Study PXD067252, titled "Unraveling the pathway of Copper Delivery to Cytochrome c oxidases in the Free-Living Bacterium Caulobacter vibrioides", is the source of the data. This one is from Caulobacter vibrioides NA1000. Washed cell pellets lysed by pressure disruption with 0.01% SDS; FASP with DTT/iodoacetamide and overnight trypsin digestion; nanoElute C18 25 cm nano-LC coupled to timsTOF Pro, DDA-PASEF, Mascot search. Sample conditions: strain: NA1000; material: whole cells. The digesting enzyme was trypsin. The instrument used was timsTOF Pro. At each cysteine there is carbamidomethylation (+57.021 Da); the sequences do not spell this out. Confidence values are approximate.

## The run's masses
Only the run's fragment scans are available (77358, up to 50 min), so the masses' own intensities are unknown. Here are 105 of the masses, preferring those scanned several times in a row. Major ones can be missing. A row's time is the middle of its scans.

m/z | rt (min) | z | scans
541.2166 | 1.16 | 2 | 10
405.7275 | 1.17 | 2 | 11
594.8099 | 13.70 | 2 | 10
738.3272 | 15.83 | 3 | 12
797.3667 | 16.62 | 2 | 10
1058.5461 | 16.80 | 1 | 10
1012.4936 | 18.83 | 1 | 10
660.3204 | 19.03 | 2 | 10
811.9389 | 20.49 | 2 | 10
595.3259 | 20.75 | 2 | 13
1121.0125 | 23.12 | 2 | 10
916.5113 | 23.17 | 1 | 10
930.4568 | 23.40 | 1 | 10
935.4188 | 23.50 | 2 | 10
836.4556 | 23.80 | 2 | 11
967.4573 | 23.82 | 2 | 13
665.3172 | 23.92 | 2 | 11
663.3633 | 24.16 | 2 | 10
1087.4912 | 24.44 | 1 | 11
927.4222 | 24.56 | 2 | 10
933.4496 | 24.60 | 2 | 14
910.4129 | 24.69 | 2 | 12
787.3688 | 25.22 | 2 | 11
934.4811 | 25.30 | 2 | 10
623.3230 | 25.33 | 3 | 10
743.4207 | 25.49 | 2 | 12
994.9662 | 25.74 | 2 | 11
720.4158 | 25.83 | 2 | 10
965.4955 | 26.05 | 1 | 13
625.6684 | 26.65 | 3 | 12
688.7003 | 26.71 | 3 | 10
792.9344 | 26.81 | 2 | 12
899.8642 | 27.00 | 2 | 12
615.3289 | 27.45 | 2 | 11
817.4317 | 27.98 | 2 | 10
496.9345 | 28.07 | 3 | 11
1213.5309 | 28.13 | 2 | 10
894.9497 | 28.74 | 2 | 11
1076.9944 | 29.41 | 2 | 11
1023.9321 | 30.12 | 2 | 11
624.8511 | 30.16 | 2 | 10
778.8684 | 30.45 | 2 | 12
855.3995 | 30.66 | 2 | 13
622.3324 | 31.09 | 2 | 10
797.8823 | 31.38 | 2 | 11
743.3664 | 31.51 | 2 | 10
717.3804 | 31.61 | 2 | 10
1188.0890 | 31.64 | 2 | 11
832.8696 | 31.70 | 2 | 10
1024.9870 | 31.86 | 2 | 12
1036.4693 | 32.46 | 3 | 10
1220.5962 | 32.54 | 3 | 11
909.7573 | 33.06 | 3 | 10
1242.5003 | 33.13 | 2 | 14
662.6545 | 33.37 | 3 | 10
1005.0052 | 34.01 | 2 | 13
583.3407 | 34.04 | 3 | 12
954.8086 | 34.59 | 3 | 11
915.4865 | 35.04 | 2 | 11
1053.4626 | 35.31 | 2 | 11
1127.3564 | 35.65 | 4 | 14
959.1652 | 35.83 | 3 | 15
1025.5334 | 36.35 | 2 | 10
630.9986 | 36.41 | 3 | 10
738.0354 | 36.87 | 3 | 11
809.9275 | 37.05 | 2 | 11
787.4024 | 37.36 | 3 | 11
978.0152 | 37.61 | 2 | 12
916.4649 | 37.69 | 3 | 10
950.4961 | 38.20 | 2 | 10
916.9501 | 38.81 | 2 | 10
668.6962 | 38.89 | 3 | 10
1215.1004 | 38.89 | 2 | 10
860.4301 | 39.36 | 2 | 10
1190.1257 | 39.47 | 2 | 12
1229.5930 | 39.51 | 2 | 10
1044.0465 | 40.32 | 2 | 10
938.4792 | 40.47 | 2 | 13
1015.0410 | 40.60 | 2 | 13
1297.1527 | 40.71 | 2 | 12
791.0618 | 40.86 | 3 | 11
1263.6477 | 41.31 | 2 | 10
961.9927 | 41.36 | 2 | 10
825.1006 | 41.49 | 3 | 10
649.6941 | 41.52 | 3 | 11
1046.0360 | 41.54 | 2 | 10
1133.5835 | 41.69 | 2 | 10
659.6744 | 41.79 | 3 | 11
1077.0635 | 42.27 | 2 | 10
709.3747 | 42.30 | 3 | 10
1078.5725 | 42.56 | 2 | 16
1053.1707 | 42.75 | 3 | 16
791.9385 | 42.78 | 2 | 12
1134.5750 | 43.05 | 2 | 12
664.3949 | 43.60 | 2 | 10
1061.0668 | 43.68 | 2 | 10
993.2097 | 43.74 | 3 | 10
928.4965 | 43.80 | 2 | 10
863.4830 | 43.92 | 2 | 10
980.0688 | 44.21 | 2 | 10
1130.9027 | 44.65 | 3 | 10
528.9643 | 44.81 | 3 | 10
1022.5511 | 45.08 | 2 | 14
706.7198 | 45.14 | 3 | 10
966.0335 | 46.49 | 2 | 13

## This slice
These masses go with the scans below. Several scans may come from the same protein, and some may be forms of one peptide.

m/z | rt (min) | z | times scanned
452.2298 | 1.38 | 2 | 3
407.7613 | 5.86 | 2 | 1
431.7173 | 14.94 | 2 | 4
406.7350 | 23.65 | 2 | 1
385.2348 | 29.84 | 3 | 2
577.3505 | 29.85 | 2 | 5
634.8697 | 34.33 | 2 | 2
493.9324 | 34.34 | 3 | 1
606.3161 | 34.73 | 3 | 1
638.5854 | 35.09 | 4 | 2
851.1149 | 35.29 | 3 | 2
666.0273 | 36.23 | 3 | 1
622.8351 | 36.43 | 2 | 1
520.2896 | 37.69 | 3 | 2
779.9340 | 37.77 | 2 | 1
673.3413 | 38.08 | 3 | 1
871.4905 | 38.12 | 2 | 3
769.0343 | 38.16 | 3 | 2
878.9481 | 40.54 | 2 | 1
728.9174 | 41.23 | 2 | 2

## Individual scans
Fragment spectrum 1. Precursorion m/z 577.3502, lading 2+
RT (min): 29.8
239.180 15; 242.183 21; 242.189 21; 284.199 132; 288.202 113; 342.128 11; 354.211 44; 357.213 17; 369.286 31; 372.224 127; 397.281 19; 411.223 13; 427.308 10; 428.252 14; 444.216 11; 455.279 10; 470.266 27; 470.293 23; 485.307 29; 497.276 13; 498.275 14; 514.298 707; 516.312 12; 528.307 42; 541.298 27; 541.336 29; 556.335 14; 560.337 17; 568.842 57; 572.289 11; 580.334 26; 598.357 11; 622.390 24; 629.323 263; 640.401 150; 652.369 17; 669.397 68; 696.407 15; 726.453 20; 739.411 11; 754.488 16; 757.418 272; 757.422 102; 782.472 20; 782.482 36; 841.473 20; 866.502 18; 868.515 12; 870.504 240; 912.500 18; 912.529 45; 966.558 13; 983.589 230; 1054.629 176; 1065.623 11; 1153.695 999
Ions assigned:
* 288.202 = y_2 +IR
* 514.298 = y_4 +PE
* 629.323 = y_5 +D
* 757.422 = y_6 +K
* 870.504 = y_7 +L
* 983.589 = y_8 +L
* 1054.629 = y_9 +A
* 284.199 = b_3 +VAL
* 397.281 = b_4 +L
* 640.401 = b_6 +KD
* 866.502 = b_8 +PE
* 497.276 = y_4-NH3
* 739.411 = y_6-H2O
* 966.558 = y_8-NH3
* 622.390 = b_6-H2O
* 369.286 = a_4
* 568.842 = prec-NH3(2+)
* 1153.695 = prec
* 342.128 = internal DPE
* 357.213 = internal LKD
Sequence: VALLKDPEIR
Chance of being right: 99%
From: Cell elongation specific D,D-transpeptidase (CCNA_01615, A0A0H3C8J0)
Likely interfering peptide: KLADGLALPAGK (2+), giving y_4 372.224, b_4 428.252, y_5 485.307, b_6 598.357, b_7 669.397, y_8 726.453, b_8 782.472, y_9 841.473

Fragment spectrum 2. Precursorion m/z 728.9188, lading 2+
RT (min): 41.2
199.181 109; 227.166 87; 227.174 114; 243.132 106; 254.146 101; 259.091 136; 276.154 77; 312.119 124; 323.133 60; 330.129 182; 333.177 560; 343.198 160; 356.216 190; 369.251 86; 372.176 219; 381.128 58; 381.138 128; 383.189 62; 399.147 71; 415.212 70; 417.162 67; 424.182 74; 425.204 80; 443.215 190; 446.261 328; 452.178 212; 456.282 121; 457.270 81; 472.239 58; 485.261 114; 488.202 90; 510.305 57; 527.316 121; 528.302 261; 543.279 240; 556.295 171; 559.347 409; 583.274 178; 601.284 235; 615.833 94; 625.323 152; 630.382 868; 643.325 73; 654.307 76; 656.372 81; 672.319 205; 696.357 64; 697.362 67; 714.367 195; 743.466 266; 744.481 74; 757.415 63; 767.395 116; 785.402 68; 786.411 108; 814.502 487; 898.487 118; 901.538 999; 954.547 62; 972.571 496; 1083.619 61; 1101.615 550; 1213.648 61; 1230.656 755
Ions assigned:
* 276.154 = y_2 +EK
* 333.177 = y_3 +G
* 446.261 = y_4 +I
* 559.347 = y_5 +L
* 630.382 = y_6 +A
* 743.466 = y_7 +L
* 814.502 = y_8 +A
* 901.538 = y_9 +S
* 972.571 = y_10 +A
* 1101.615 = y_11 +E
* 1230.656 = y_12 +E
* 615.833 = y_12(2+)
* 227.174 = b_2 +LI
* 356.216 = b_3 +E
* 485.261 = b_4 +E
* 556.295 = b_5 +A
* 643.325 = b_6 +S
* 714.367 = b_7 +A
* 898.487 = b_9 +LA
* 625.323 = b_6-H2O
* 696.357 = b_7-H2O
* 199.181 = a_2
* 528.302 = a_5
* 243.132 = internal IE
* 259.091 = internal EE
* 312.119 = internal EEA-H2O
* 330.129 = internal EEA
* 343.198 = internal ASAL
* 369.251 = internal ALAL
* 372.176 = internal IEE
* 417.162 = internal EEAS
* 443.215 = internal IEEA
Sequence: LIEEASALALIGEK
Chance of being right: 99%
From: Sensor protein FixL (fixL, A0A0H3C7U2)

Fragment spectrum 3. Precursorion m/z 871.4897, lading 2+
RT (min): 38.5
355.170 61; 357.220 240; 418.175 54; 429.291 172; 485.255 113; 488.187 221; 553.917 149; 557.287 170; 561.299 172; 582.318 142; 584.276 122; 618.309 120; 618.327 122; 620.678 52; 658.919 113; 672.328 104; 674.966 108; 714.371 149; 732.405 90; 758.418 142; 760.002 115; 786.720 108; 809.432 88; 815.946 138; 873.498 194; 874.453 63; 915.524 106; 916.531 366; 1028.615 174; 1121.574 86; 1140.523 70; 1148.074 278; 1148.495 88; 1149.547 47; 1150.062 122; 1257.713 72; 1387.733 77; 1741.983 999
Compared with scan 2, the neutral mass is about 285.14 Da heavier. The peaks in common include scan 2's b_4 and b_7. Moved by the same mass: that scan's y_2 to 561.299 (y_4 here), y_3 to 618.327 (y_5 here), y_6 to 915.524 (y_8 here), y_7 to 1028.615 (y_9 here), y_10 to 1257.713 (y_12 here).
Ions assigned:
* 561.299 = y_4
* 618.327 = y_5 +G
* 915.524 = y_8 +ALI
* 1028.615 = y_9 +L
* 1257.713 = y_12 +ASA
* 758.418 = y_14(2+) +EE
* 485.255 = b_4
* 714.371 = b_7 +ASA
* 809.432 = b_8-H2O
* 1741.983 = prec
Sequence: LIEEASALALIGEKER
Chance of being right: 90%
From: Sensor protein FixL (fixL, A0A0H3C7U2)

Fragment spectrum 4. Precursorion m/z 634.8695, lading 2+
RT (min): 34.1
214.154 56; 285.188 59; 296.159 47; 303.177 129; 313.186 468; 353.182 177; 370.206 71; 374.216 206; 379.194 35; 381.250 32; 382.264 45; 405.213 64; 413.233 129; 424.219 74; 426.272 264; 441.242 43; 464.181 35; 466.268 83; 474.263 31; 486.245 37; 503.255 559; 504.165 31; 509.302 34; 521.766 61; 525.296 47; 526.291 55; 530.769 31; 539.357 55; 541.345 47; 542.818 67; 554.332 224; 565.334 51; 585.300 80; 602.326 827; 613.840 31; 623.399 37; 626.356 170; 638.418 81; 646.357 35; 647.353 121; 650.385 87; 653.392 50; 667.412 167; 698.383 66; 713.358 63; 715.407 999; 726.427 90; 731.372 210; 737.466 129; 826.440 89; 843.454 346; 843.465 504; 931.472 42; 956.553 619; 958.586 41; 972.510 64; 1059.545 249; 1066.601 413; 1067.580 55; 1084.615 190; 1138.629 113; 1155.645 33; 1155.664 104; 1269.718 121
Ions assigned:
* 303.177 = y_2 +QR
* 374.216 = y_3 +A
* 503.255 = y_4 +E
* 602.326 = y_5 +V
* 715.407 = y_6 +L
* 843.465 = y_7 +Q
* 956.553 = y_8 +L
* 1084.615 = y_9 +Q
* 542.818 = y_9(2+)
* 1155.645 = y_10 +A
* 313.186 = b_3 +LAQ
* 426.272 = b_4 +L
* 554.332 = b_5 +Q
* 667.412 = b_6 +L
* 585.300 = y_5-NH3
* 698.383 = y_6-NH3
* 826.440 = y_7-NH3
* 413.233 = y_7-H2O(2+)
* 1066.601 = y_9-H2O
* 1067.580 = y_9-NH3
* 1138.629 = y_10-NH3
* 296.159 = b_3-NH3
* 650.385 = b_6-NH3
* 285.188 = a_3
* 626.356 = prec-NH3(2+)
* 370.206 = internal QLQ
* 441.242 = internal AQLQ
Sequence: LAQLQLVEAQR
Chance of being right: 99%
From: Cell elongation specific D,D-transpeptidase (CCNA_01615, A0A0H3C8J0)

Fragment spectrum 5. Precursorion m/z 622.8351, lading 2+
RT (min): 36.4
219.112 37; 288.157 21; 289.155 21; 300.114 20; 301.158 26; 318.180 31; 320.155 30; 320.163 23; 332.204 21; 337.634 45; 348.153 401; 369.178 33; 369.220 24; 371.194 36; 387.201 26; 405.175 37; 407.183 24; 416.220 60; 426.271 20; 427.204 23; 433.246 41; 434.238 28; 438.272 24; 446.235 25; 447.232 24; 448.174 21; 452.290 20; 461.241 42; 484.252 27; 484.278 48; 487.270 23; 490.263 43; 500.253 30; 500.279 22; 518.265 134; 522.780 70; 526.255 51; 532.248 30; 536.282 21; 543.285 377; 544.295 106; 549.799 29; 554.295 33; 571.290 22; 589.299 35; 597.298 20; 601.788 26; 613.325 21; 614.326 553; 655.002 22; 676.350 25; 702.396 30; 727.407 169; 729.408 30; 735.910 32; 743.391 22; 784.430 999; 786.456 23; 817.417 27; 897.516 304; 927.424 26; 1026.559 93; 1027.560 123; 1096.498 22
Ions assigned:
* 446.235 = y_4
* 543.285 = y_5 +P
* 614.326 = y_6 +A
* 727.407 = y_7 +L
* 784.430 = y_8 +G
* 897.516 = y_9 +I
* 1026.559 = y_10 +E
* 219.112 = b_2 +FA
* 348.153 = b_3 +E
* 461.241 = b_4 +I
* 518.265 = b_5 +G
* 526.255 = y_5-NH3
* 597.298 = y_6-NH3
* 500.253 = b_5-H2O
* 613.325 = b_6-H2O
* 320.163 = a_3
* 433.246 = a_4
* 490.263 = a_5
* 369.178 = internal PVGD
* 371.194 = internal AEIG
Sequence: FAEIGLAPVGDR
Chance of being right: 99%
From: Aminopeptidase (CCNA_02588, A0A0H3CB14)

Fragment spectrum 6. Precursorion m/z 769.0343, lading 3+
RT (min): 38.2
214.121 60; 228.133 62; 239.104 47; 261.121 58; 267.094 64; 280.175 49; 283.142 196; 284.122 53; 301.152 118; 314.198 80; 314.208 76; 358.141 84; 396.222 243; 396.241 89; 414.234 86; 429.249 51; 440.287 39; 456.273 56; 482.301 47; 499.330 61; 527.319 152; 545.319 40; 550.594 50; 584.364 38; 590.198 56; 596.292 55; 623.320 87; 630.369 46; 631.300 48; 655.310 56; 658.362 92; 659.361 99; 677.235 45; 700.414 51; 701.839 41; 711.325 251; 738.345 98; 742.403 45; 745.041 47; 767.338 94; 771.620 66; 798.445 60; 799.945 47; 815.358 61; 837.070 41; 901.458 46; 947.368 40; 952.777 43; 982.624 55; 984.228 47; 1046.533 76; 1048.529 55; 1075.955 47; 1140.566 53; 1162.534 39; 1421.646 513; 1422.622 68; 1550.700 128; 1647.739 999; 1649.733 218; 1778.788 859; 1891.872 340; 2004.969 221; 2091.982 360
Ions assigned:
* 623.320 = y_5
* 738.345 = y_6 +D
* 1421.646 = y_12
* 711.325 = y_12(2+)
* 1550.700 = y_13 +E
* 1647.739 = y_14 +P
* 1778.788 = y_15 +M
* 1891.872 = y_16 +L
* 2004.969 = y_17 +L
* 2091.982 = y_18 +S
* 214.121 = b_2 +NV
* 301.152 = b_3 +S
* 414.234 = b_4 +L
* 527.319 = b_5 +L
* 658.362 = b_6 +M
* 767.338 = y_13-NH3(2+)
* 815.358 = y_14-H2O(2+)
* 283.142 = b_3-H2O
* 284.122 = b_3-NH3
* 396.222 = b_4-H2O
* 499.330 = a_5
* 630.369 = a_6
* 314.208 = internal SLL
Sequence: NVSLLMPEPYQSAHDGYLDR
Chance of being right: 90%
From: Sensor protein FixL (fixL, A0A0H3C7U2)

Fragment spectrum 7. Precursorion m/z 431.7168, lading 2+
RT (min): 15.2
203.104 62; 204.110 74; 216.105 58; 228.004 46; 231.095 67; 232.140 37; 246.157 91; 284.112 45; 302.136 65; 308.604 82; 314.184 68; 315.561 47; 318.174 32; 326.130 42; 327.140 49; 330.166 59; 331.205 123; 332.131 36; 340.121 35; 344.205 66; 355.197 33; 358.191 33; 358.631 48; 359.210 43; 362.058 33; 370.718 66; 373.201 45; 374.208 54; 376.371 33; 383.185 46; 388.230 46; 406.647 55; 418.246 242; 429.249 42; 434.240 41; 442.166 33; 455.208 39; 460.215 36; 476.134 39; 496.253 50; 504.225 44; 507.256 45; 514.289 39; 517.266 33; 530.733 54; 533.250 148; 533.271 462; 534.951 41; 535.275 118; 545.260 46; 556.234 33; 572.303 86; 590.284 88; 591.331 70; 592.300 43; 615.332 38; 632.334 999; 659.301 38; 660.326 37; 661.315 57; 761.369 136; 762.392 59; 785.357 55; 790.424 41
Ions assigned:
* 232.140 = y_2 +GR
* 331.205 = y_3 +V
* 418.246 = y_4 +S
* 533.271 = y_5 +D
* 632.334 = y_6 +V
* 761.369 = y_7 +E
* 231.095 = b_2 +TE
* 330.166 = b_3 +V
* 314.184 = y_3-NH3
* 203.104 = a_2
* 302.136 = internal VDS
Sequence: TEVDSVGR
Chance of being right: 99%
From: Cell elongation specific D,D-transpeptidase (CCNA_01615, A0A0H3C8J0)

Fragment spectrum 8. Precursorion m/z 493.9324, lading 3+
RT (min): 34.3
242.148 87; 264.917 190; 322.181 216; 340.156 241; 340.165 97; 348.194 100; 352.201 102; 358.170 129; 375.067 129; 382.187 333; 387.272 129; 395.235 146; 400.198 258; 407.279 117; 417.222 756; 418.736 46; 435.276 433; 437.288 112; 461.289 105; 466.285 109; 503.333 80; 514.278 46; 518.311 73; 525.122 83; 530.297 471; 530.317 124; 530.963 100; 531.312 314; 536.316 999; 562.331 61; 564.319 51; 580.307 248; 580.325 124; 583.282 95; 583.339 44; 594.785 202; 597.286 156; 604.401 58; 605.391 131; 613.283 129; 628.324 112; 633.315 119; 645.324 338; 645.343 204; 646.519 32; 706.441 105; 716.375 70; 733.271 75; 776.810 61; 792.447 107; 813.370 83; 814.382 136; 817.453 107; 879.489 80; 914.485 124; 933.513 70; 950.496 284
Ions assigned:
* 417.222 = y_3 +QNR
* 530.297 = y_4 +I
* 645.324 = y_5 +D
* 716.375 = y_6 +A
* 322.181 = b_3 +AIH
* 435.276 = b_4 +L
* 536.316 = b_5 +T
* 950.496 = b_9
* 400.198 = y_3-NH3
* 813.370 = y_7-H2O
* 814.382 = y_7-NH3
* 518.311 = b_5-H2O
* 817.453 = b_8-H2O
* 242.148 = internal IQ
Sequence: AIHLTLDADIQNR
Chance of being right: 90%
From: Cell elongation specific D,D-transpeptidase (CCNA_01615, A0A0H3C8J0)

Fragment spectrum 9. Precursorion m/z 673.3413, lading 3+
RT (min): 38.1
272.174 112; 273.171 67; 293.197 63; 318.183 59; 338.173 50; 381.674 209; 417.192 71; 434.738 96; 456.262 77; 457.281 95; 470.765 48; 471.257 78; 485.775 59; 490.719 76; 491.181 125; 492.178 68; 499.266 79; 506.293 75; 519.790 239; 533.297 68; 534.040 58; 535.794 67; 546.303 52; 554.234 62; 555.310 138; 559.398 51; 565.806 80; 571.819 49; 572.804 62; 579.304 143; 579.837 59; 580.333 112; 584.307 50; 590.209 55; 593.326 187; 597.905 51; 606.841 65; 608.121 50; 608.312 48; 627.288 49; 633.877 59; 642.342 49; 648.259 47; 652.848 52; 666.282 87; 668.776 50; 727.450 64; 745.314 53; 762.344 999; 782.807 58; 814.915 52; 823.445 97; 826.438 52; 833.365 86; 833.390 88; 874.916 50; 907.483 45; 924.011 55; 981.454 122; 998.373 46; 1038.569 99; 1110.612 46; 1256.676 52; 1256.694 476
Ions assigned:
* 272.174 = y_2 +PR
* 762.344 = y_6
* 381.674 = y_6(2+)
* 833.390 = y_7 +A
* 417.192 = y_7(2+)
* 490.719 = y_8(2+) +F
* 608.312 = b_5
* 434.738 = b_7(2+) +LF
* 1038.569 = b_9 +VA
* 519.790 = b_9(2+)
* 593.326 = b_10(2+) +F
* 1256.676 = b_11 +A
* 648.259 = y_5-NH3
* 745.314 = y_6-NH3
* 318.183 = internal FVA
Sequence: LKDHNLFVAFAPYDDPR
Chance of being right: 90%
From: Cell elongation specific D,D-transpeptidase (CCNA_01615, A0A0H3C8J0)

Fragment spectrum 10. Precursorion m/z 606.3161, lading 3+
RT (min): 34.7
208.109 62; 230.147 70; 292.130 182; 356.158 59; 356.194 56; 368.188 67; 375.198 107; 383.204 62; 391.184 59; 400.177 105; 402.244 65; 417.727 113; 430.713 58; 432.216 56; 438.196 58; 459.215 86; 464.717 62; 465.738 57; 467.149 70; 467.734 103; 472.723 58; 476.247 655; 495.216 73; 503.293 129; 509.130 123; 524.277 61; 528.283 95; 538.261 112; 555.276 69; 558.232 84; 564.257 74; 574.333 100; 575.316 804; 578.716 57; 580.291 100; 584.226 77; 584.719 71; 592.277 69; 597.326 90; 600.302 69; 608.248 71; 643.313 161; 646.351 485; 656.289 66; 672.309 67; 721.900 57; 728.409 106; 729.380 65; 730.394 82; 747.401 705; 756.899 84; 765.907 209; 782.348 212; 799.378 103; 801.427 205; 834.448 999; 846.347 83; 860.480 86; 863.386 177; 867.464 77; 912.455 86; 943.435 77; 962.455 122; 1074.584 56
Ions assigned:
* 402.244 = y_3 +VQR
* 503.293 = y_4 +T
* 574.333 = y_5 +A
* 834.448 = y_7 +PY
* 417.727 = y_7(2+)
* 558.232 = b_6
* 799.378 = b_8 +LQ
* 912.455 = b_9 +L
* 782.348 = b_8-NH3
* 600.302 = prec-H2O(3+)
Sequence: NNGTNGLQLAPYATVQR
Chance of being right: 90%
From: Membrane protein insertase YidC (yidC, B8H1E8)

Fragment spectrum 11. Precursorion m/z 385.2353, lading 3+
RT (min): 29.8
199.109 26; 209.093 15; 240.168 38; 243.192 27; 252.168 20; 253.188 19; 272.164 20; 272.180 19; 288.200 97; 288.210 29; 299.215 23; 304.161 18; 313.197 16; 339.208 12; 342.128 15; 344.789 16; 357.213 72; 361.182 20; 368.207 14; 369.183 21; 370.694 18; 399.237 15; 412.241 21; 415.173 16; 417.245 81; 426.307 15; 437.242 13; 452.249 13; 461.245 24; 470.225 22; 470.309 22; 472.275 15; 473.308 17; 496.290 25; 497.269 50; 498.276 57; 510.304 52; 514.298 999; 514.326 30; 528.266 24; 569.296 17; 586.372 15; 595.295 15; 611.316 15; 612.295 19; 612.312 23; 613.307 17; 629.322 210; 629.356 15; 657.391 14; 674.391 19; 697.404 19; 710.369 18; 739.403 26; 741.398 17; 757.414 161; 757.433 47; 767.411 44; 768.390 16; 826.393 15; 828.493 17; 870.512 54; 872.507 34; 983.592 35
Same neutral mass as scan 1, at another charge and at about the same time. Recurring here: that scan's y_2, y_4, y_5, y_6, y_7 and y_8.
Ions assigned:
* 288.200 = y_2 +IR
* 417.245 = y_3 +E
* 514.298 = y_4 +P
* 629.322 = y_5 +D
* 757.414 = y_6 +K
* 870.512 = y_7 +L
* 983.592 = y_8 +L
* 399.237 = y_3-H2O
* 496.290 = y_4-H2O
* 497.269 = y_4-NH3
* 611.316 = y_5-H2O
* 612.295 = y_5-NH3
* 739.403 = y_6-H2O
* 370.694 = y_6-NH3(2+)
* 342.128 = internal DPE
* 357.213 = internal LKD
* 426.307 = internal ALLK
* 470.225 = internal KDPE
Sequence: VALLKDPEIR
Chance of being right: 99%
From: Cell elongation specific D,D-transpeptidase (CCNA_01615, A0A0H3C8J0)

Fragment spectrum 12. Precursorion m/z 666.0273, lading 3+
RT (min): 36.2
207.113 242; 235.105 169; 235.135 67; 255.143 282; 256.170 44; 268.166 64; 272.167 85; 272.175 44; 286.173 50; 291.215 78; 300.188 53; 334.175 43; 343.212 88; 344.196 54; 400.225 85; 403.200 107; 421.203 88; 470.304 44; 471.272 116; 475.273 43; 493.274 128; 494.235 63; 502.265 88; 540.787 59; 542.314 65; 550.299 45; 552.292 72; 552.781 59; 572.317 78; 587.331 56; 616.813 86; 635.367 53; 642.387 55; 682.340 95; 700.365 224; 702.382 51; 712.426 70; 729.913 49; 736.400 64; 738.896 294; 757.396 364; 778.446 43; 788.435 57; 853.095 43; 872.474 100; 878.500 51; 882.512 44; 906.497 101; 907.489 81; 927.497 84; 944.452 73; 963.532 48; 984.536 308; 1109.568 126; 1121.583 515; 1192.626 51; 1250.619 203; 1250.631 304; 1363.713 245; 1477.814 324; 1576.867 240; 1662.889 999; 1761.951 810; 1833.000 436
Ions assigned:
* 272.175 = y_2 +PR
* 343.212 = y_3 +A
* 400.225 = y_4 +G
* 471.272 = y_5 +A
* 572.317 = y_6 +T
* 700.365 = y_8 +GA
* 757.396 = y_9 +G
* 927.497 = y_11 +GL
* 984.536 = y_12 +G
* 1121.583 = y_13 +H
* 1250.619 = y_14 +E
* 1363.713 = y_15 +I
* 738.896 = y_16(2+) +I
* 788.435 = y_17(2+) +V
* 1662.889 = y_18 +S
* 1761.951 = y_19 +V
* 1833.000 = y_20 +A
* 235.105 = b_2 +YA
* 334.175 = b_3 +V
* 421.203 = b_4 +S
* 255.143 = y_2-NH3
* 552.292 = y_13-H2O(2+)
* 552.781 = y_13-NH3(2+)
* 616.813 = y_14-H2O(2+)
* 872.474 = y_19-H2O(2+)
* 403.200 = b_4-H2O
* 502.265 = b_5-H2O
* 207.113 = a_2
* 268.166 = internal VSV-H2O
* 286.173 = internal VSV
* 493.274 = internal IIEH
Sequence: YAVSVIIEHGGLGGATAGAPR
Chance of being right: 99%
From: Cell elongation specific D,D-transpeptidase (CCNA_01615, A0A0H3C8J0)

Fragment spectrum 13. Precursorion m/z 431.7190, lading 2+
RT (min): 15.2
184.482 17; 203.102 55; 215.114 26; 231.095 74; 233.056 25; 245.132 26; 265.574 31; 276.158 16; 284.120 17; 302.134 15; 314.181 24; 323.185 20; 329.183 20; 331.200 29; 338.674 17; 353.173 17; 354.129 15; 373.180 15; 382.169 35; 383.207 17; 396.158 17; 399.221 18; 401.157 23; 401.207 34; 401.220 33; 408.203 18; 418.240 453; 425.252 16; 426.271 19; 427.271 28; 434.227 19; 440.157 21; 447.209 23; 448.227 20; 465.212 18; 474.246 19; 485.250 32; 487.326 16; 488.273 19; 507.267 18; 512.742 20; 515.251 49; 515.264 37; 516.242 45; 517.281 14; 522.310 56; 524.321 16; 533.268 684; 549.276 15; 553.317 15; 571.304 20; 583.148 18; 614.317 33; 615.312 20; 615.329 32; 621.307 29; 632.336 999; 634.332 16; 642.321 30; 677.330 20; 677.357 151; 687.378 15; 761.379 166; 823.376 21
The same precursor as scan 7 and at about the same time. Shared peaks include scan 7's b_2, y_4, y_5, y_6 and y_7.
Ions assigned:
* 418.240 = y_4
* 533.268 = y_5 +D
* 632.336 = y_6 +V
* 761.379 = y_7 +E
* 231.095 = b_2 +TE
* 215.114 = y_2-NH3
* 314.181 = y_3-NH3
* 516.242 = y_5-NH3
* 615.312 = y_6-NH3
* 203.102 = a_2
* 302.134 = internal VDS
Sequence: TEVDSVGR
Chance of being right: 99%
From: Cell elongation specific D,D-transpeptidase (CCNA_01615, A0A0H3C8J0)

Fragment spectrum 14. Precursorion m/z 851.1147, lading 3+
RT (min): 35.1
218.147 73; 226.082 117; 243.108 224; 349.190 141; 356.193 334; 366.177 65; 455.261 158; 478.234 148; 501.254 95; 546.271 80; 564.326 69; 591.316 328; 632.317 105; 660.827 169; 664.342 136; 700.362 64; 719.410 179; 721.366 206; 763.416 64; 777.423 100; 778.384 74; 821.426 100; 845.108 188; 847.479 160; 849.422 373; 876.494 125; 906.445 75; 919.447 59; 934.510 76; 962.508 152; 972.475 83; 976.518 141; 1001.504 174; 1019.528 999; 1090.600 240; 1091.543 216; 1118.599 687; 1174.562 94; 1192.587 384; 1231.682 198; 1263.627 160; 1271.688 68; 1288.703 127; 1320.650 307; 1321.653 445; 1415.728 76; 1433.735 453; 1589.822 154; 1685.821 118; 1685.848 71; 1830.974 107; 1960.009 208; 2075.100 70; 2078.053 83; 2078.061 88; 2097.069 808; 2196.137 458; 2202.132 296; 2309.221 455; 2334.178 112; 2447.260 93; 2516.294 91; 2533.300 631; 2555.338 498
Ions assigned:
* 218.147 = y_2 +AK
* 349.190 = y_3 +M
* 478.234 = y_4 +E
* 591.316 = y_5 +L
* 719.410 = y_6 +K
* 847.479 = y_7 +Q
* 976.518 = y_8 +E
* 1091.543 = y_9 +D
* 546.271 = y_9(2+)
* 1192.587 = y_10 +T
* 1263.627 = y_11 +A
* 632.317 = y_11(2+)
* 1320.650 = y_12 +G
* 660.827 = y_12(2+)
* 1433.735 = y_13 +L
* 1589.822 = y_15 +GV
* 1830.974 = y_18 +GAI
* 1960.009 = y_19 +E
* 2097.069 = y_20 +H
* 2196.137 = y_21 +V
* 2309.221 = y_22 +I
* 243.108 = b_2 +NQ
* 356.193 = b_3 +I
* 455.261 = b_4 +V
* 721.366 = b_6 +HE
* 778.384 = b_7 +G
* 849.422 = b_8 +A
* 962.508 = b_9 +I
* 1019.528 = b_10 +G
* 1118.599 = b_11 +V
* 1231.682 = b_12 +L
* 1288.703 = b_13 +G
* 2334.178 = b_22
* 1415.728 = y_13-H2O
* 226.082 = b_2-NH3
* 1271.688 = b_13-NH3
* 821.426 = a_8
* 934.510 = a_9
* 1090.600 = a_11
* 845.108 = prec-H2O(3+)
* 366.177 = internal VHE
* 1321.653 = y_12 isotope
Sequence: NQIVHEGAIGVLGATDEQKLEMAK
Chance of being right: 99%
From: Membrane protein insertase YidC (yidC, B8H1E8)

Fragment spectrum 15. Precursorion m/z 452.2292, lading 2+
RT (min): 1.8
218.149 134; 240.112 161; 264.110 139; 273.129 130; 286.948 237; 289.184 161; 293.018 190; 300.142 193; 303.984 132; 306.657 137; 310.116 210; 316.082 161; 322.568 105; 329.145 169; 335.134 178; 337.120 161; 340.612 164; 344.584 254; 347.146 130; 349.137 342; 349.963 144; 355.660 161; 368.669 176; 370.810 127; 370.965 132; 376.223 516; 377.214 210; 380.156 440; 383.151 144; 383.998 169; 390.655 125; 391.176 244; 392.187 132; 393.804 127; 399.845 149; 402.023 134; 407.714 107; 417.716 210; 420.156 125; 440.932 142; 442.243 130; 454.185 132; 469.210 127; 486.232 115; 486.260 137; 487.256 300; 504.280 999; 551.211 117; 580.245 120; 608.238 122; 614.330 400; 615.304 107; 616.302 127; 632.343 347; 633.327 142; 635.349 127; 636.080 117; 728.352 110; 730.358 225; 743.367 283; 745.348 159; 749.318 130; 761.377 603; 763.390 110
Ions assigned:
* 218.149 = y_2 +AK
* 289.184 = y_3 +A
* 376.223 = y_4 +S
* 504.280 = y_5 +Q
* 632.343 = y_6 +Q
* 761.377 = y_7 +E
* 486.260 = y_5-H2O
* 487.256 = y_5-NH3
* 614.330 = y_6-H2O
* 615.304 = y_6-NH3
* 743.367 = y_7-H2O
* 407.714 = y_8-H2O(2+)
* 383.151 = b_4-NH3
* 329.145 = internal AEQ
Sequence: AAEQQSAAK
Chance of being right: 99%
From: Membrane protein insertase YidC (yidC, B8H1E8)

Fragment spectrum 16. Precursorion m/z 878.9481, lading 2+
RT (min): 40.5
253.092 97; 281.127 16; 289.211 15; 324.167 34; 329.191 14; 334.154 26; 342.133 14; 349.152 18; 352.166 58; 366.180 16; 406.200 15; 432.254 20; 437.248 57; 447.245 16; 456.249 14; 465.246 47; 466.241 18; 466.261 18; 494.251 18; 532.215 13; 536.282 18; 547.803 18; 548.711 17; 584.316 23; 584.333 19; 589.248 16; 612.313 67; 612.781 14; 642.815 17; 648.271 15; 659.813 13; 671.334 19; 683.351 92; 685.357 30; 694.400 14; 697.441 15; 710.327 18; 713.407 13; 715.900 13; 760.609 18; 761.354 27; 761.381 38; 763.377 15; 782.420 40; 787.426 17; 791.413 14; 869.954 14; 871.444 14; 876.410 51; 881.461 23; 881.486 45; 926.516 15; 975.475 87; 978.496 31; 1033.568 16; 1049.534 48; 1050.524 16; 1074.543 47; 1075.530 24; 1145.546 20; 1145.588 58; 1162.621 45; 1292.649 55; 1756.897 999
Ions assigned:
* 432.254 = y_4
* 761.381 = y_7 +AEE
* 876.410 = y_8 +D
* 975.475 = y_9 +V
* 1074.543 = y_10 +V
* 1145.588 = y_11 +A
* 1292.649 = y_12 +F
* 253.092 = b_2 +HD
* 352.166 = b_3 +V
* 465.246 = b_4 +L
* 612.313 = b_5 +F
* 683.351 = b_6 +A
* 782.420 = b_7 +V
* 881.486 = b_8 +V
* 334.154 = b_3-H2O
* 978.496 = b_9-H2O
* 1049.534 = b_10-H2O
* 324.167 = a_3
* 437.248 = a_4
* 584.316 = a_5
* 869.954 = prec-H2O(2+)
* 1756.897 = prec
Sequence: HDVLFAVVDAEESGLR
Chance of being right: 99%
From: Aminopeptidase (CCNA_02588, A0A0H3CB14)

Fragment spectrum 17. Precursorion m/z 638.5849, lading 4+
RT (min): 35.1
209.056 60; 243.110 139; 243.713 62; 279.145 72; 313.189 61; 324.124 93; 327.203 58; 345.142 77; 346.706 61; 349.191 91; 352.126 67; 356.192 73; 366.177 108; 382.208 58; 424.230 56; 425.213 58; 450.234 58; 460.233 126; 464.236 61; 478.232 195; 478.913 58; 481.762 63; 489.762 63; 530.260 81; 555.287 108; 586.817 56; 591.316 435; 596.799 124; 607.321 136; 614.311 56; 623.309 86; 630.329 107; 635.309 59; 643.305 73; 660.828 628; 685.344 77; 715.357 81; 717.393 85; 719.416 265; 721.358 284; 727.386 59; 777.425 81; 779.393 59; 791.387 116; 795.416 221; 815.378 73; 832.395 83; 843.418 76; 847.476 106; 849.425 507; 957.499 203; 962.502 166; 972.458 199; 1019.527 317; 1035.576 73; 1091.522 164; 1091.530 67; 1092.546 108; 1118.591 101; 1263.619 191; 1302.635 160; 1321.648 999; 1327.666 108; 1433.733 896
Same neutral mass as scan 14, at another charge and at about the same time. Recurring here: that scan's y_4, y_5, y_6, y_7, y_9, y_11, y_12(2+) and y_13.
Ions assigned:
* 349.191 = y_3 +MAK
* 478.232 = y_4 +E
* 591.316 = y_5 +L
* 719.416 = y_6 +K
* 847.476 = y_7 +Q
* 1091.530 = y_9 +DE
* 596.799 = y_10(2+) +T
* 1263.619 = y_11 +A
* 660.828 = y_12(2+) +G
* 1433.733 = y_13 +L
* 795.416 = y_15(2+) +GV
* 243.110 = b_2 +NQ
* 356.192 = b_3 +I
* 721.358 = b_6 +VHE
* 849.425 = b_8 +GA
* 425.213 = b_8(2+)
* 962.502 = b_9 +I
* 481.762 = b_9(2+)
* 1019.527 = b_10 +G
* 1118.591 = b_11 +V
* 623.309 = y_11-H2O(2+)
* 1302.635 = y_12-H2O
* 832.395 = b_8-NH3
* 779.393 = b_16-H2O(2+)
* 327.203 = internal GVLG
* 345.142 = internal GATD
* 366.177 = internal VHE
Sequence: NQIVHEGAIGVLGATDEQKLEMAK
Chance of being right: 99%
From: Membrane protein insertase YidC (yidC, B8H1E8)

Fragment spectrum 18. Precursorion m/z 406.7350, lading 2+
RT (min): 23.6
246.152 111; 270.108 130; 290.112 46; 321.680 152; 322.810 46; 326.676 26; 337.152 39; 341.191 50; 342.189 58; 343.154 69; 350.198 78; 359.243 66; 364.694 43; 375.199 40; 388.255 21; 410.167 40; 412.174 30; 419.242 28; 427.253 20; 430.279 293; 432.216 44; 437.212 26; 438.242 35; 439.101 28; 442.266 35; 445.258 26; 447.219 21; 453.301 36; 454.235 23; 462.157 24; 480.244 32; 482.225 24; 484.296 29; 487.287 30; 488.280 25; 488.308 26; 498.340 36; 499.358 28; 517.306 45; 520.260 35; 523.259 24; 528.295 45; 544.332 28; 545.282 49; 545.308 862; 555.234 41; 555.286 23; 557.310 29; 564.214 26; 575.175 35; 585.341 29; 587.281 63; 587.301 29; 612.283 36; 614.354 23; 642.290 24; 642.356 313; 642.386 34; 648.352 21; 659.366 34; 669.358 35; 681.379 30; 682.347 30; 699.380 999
Ions assigned:
* 246.152 = y_2 +AR
* 359.243 = y_3 +I
* 430.279 = y_4 +A
* 545.308 = y_5 +D
* 642.356 = y_6 +P
* 321.680 = y_6(2+)
* 699.380 = y_7 +G
* 350.198 = y_7(2+)
* 454.235 = b_5
* 681.379 = y_7-H2O
* 682.347 = y_7-NH3
* 341.191 = y_7-H2O(2+)
* 270.108 = internal GPD
Sequence: IGPDAIAR
Chance of being right: 99%
From: Cell elongation specific D,D-transpeptidase (CCNA_01615, A0A0H3C8J0)

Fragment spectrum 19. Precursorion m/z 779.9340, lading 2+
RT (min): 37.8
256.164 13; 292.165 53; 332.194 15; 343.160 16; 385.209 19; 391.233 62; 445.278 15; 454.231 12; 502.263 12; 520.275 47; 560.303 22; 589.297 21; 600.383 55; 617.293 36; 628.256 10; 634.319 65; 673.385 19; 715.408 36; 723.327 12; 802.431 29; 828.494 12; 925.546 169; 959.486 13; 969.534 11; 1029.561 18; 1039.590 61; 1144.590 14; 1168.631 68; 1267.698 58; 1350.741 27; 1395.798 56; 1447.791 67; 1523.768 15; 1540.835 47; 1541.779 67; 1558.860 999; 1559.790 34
Ions assigned:
* 600.383 = y_5
* 715.408 = y_6 +D
* 828.494 = y_7 +I
* 925.546 = y_8 +P
* 1039.590 = y_9 +N
* 1168.631 = y_10 +E
* 1267.698 = y_11 +V
* 1395.798 = y_12 +K
* 292.165 = b_2 +YK
* 391.233 = b_3 +V
* 520.275 = b_4 +E
* 634.319 = b_5 +N
* 959.486 = b_8 +PID
* 502.263 = b_4-H2O
* 617.293 = b_5-NH3
* 1558.860 = prec
* 343.160 = internal VEN
* 454.231 = internal ENPI
Sequence: YKVENPIDQIIAR
Chance of being right: 99%
From: Membrane protein insertase YidC (yidC, B8H1E8)
Likely interfering peptide: QSSLDNLEIDLNAK (2+), giving y_3 332.194, y_4 445.278, y_5 560.303, y_6 673.385, y_7 802.431, y_9 1029.561, y_10 1144.590

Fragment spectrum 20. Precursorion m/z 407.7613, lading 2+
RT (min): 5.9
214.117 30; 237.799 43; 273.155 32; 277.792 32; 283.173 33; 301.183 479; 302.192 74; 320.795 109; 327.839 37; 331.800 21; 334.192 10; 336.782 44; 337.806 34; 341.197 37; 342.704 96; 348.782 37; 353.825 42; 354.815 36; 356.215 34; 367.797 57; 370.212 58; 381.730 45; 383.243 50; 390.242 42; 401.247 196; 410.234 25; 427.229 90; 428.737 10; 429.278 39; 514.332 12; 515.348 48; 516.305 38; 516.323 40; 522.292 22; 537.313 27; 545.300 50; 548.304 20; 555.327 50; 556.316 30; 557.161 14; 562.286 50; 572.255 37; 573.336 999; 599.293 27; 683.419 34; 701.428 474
Ions assigned:
* 301.183 = y_3 +PGK
* 429.278 = y_4 +K
* 516.305 = y_5 +S
* 573.336 = y_6 +G
* 701.428 = y_7 +K
* 514.332 = b_5
* 283.173 = y_3-H2O
* 555.327 = y_6-H2O
* 556.316 = y_6-NH3
* 683.419 = y_7-H2O
* 342.704 = y_7-NH3(2+)
* 273.155 = internal KGS
* 401.247 = internal KGSK
Sequence: IKGSKPGK
Chance of being right: 99%
From: Aminopeptidase (CCNA_02588, A0A0H3CB14)

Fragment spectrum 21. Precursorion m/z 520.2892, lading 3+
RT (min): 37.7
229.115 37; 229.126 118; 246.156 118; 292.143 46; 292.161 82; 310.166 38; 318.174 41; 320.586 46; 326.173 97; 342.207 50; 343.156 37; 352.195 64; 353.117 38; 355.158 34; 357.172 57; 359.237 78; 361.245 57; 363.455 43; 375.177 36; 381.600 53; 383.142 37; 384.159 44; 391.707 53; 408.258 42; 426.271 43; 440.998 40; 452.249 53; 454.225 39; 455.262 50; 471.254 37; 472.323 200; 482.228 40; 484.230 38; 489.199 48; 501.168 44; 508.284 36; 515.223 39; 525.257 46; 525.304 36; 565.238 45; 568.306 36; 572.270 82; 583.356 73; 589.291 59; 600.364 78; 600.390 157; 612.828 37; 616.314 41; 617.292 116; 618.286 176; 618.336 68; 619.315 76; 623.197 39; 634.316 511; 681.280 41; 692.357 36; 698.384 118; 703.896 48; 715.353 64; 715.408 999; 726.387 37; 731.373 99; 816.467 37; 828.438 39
Same neutral mass as scan 19, at another charge and at about the same time. The peaks in common include that scan's b_2, b_5, y_5 and y_6.
Ions assigned:
* 246.156 = y_2 +AR
* 359.237 = y_3 +I
* 472.323 = y_4 +I
* 600.390 = y_5 +Q
* 715.408 = y_6 +D
* 292.161 = b_2 +YK
* 634.316 = b_5 +VEN
* 731.373 = b_6 +P
* 229.126 = y_2-NH3
* 583.356 = y_5-NH3
* 698.384 = y_6-NH3
* 616.314 = b_5-H2O
* 617.292 = b_5-NH3
* 426.271 = internal QIIA
* 454.225 = internal ENPI
* 471.254 = internal KVEN
Sequence: YKVENPIDQIIAR
Chance of being right: 99%
From: Membrane protein insertase YidC (yidC, B8H1E8)

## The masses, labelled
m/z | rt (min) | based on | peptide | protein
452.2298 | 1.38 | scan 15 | AAEQQSAAK | yidC
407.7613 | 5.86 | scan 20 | IKGSKPGK | Aminopeptidase (A0A0H3CB14)
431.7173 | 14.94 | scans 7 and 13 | TEVDSVGR | Cell elongation specific D,D-transpeptidase (A0A0H3C8J0)
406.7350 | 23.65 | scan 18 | IGPDAIAR | Cell elongation specific D,D-transpeptidase (A0A0H3C8J0)
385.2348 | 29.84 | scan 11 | VALLKDPEIR | Cell elongation specific D,D-transpeptidase (A0A0H3C8J0)
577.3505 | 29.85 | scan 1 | VALLKDPEIR | Cell elongation specific D,D-transpeptidase (A0A0H3C8J0)
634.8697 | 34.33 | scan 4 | LAQLQLVEAQR | Cell elongation specific D,D-transpeptidase (A0A0H3C8J0)
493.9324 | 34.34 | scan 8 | AIHLTLDADIQNR | Cell elongation specific D,D-transpeptidase (A0A0H3C8J0)
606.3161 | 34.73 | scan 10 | NNGTNGLQLAPYATVQR | yidC
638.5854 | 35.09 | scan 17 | NQIVHEGAIGVLGATDEQKLEMAK | yidC
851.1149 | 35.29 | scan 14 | NQIVHEGAIGVLGATDEQKLEMAK | yidC
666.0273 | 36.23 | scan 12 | YAVSVIIEHGGLGGATAGAPR | Cell elongation specific D,D-transpeptidase (A0A0H3C8J0)
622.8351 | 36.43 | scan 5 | FAEIGLAPVGDR | Aminopeptidase (A0A0H3CB14)
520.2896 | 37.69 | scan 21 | YKVENPIDQIIAR | yidC
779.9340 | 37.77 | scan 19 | YKVENPIDQIIAR | yidC
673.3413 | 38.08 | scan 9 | LKDHNLFVAFAPYDDPR | Cell elongation specific D,D-transpeptidase (A0A0H3C8J0)
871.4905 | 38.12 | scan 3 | LIEEASALALIGEKER | fixL
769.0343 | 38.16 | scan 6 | NVSLLMPEPYQSAHDGYLDR | fixL
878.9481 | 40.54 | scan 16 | HDVLFAVVDAEESGLR | Aminopeptidase (A0A0H3CB14)
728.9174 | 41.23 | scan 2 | LIEEASALALIGEK | fixL

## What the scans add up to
- Scans 1, 4, 7, 8, 9, 11, 12, 13 and 18: 7 peptides of Cell elongation specific D,D-transpeptidase (CCNA_01615, A0A0H3C8J0). These scans cover residues 40-50, 231-238, 255-267, 402-409, 574-611 and 618-627 of its 672 residues.
- Scans 2, 3 and 6: 3 peptides of Sensor protein FixL (fixL, A0A0H3C7U2). These scans cover residues 167-186 and 341-356 of its 495 residues.
- Scans 5, 16 and 20: 3 peptides of Aminopeptidase (CCNA_02588, A0A0H3CB14). These scans cover residues 63-74, 98-105 and 151-166 of its 309 residues.
- Scans 10, 14, 15, 17, 19 and 21: 4 peptides of Membrane protein insertase YidC (yidC, B8H1E8). These scans cover residues 43-51, 195-211, 221-244 and 594-606 of its 615 residues.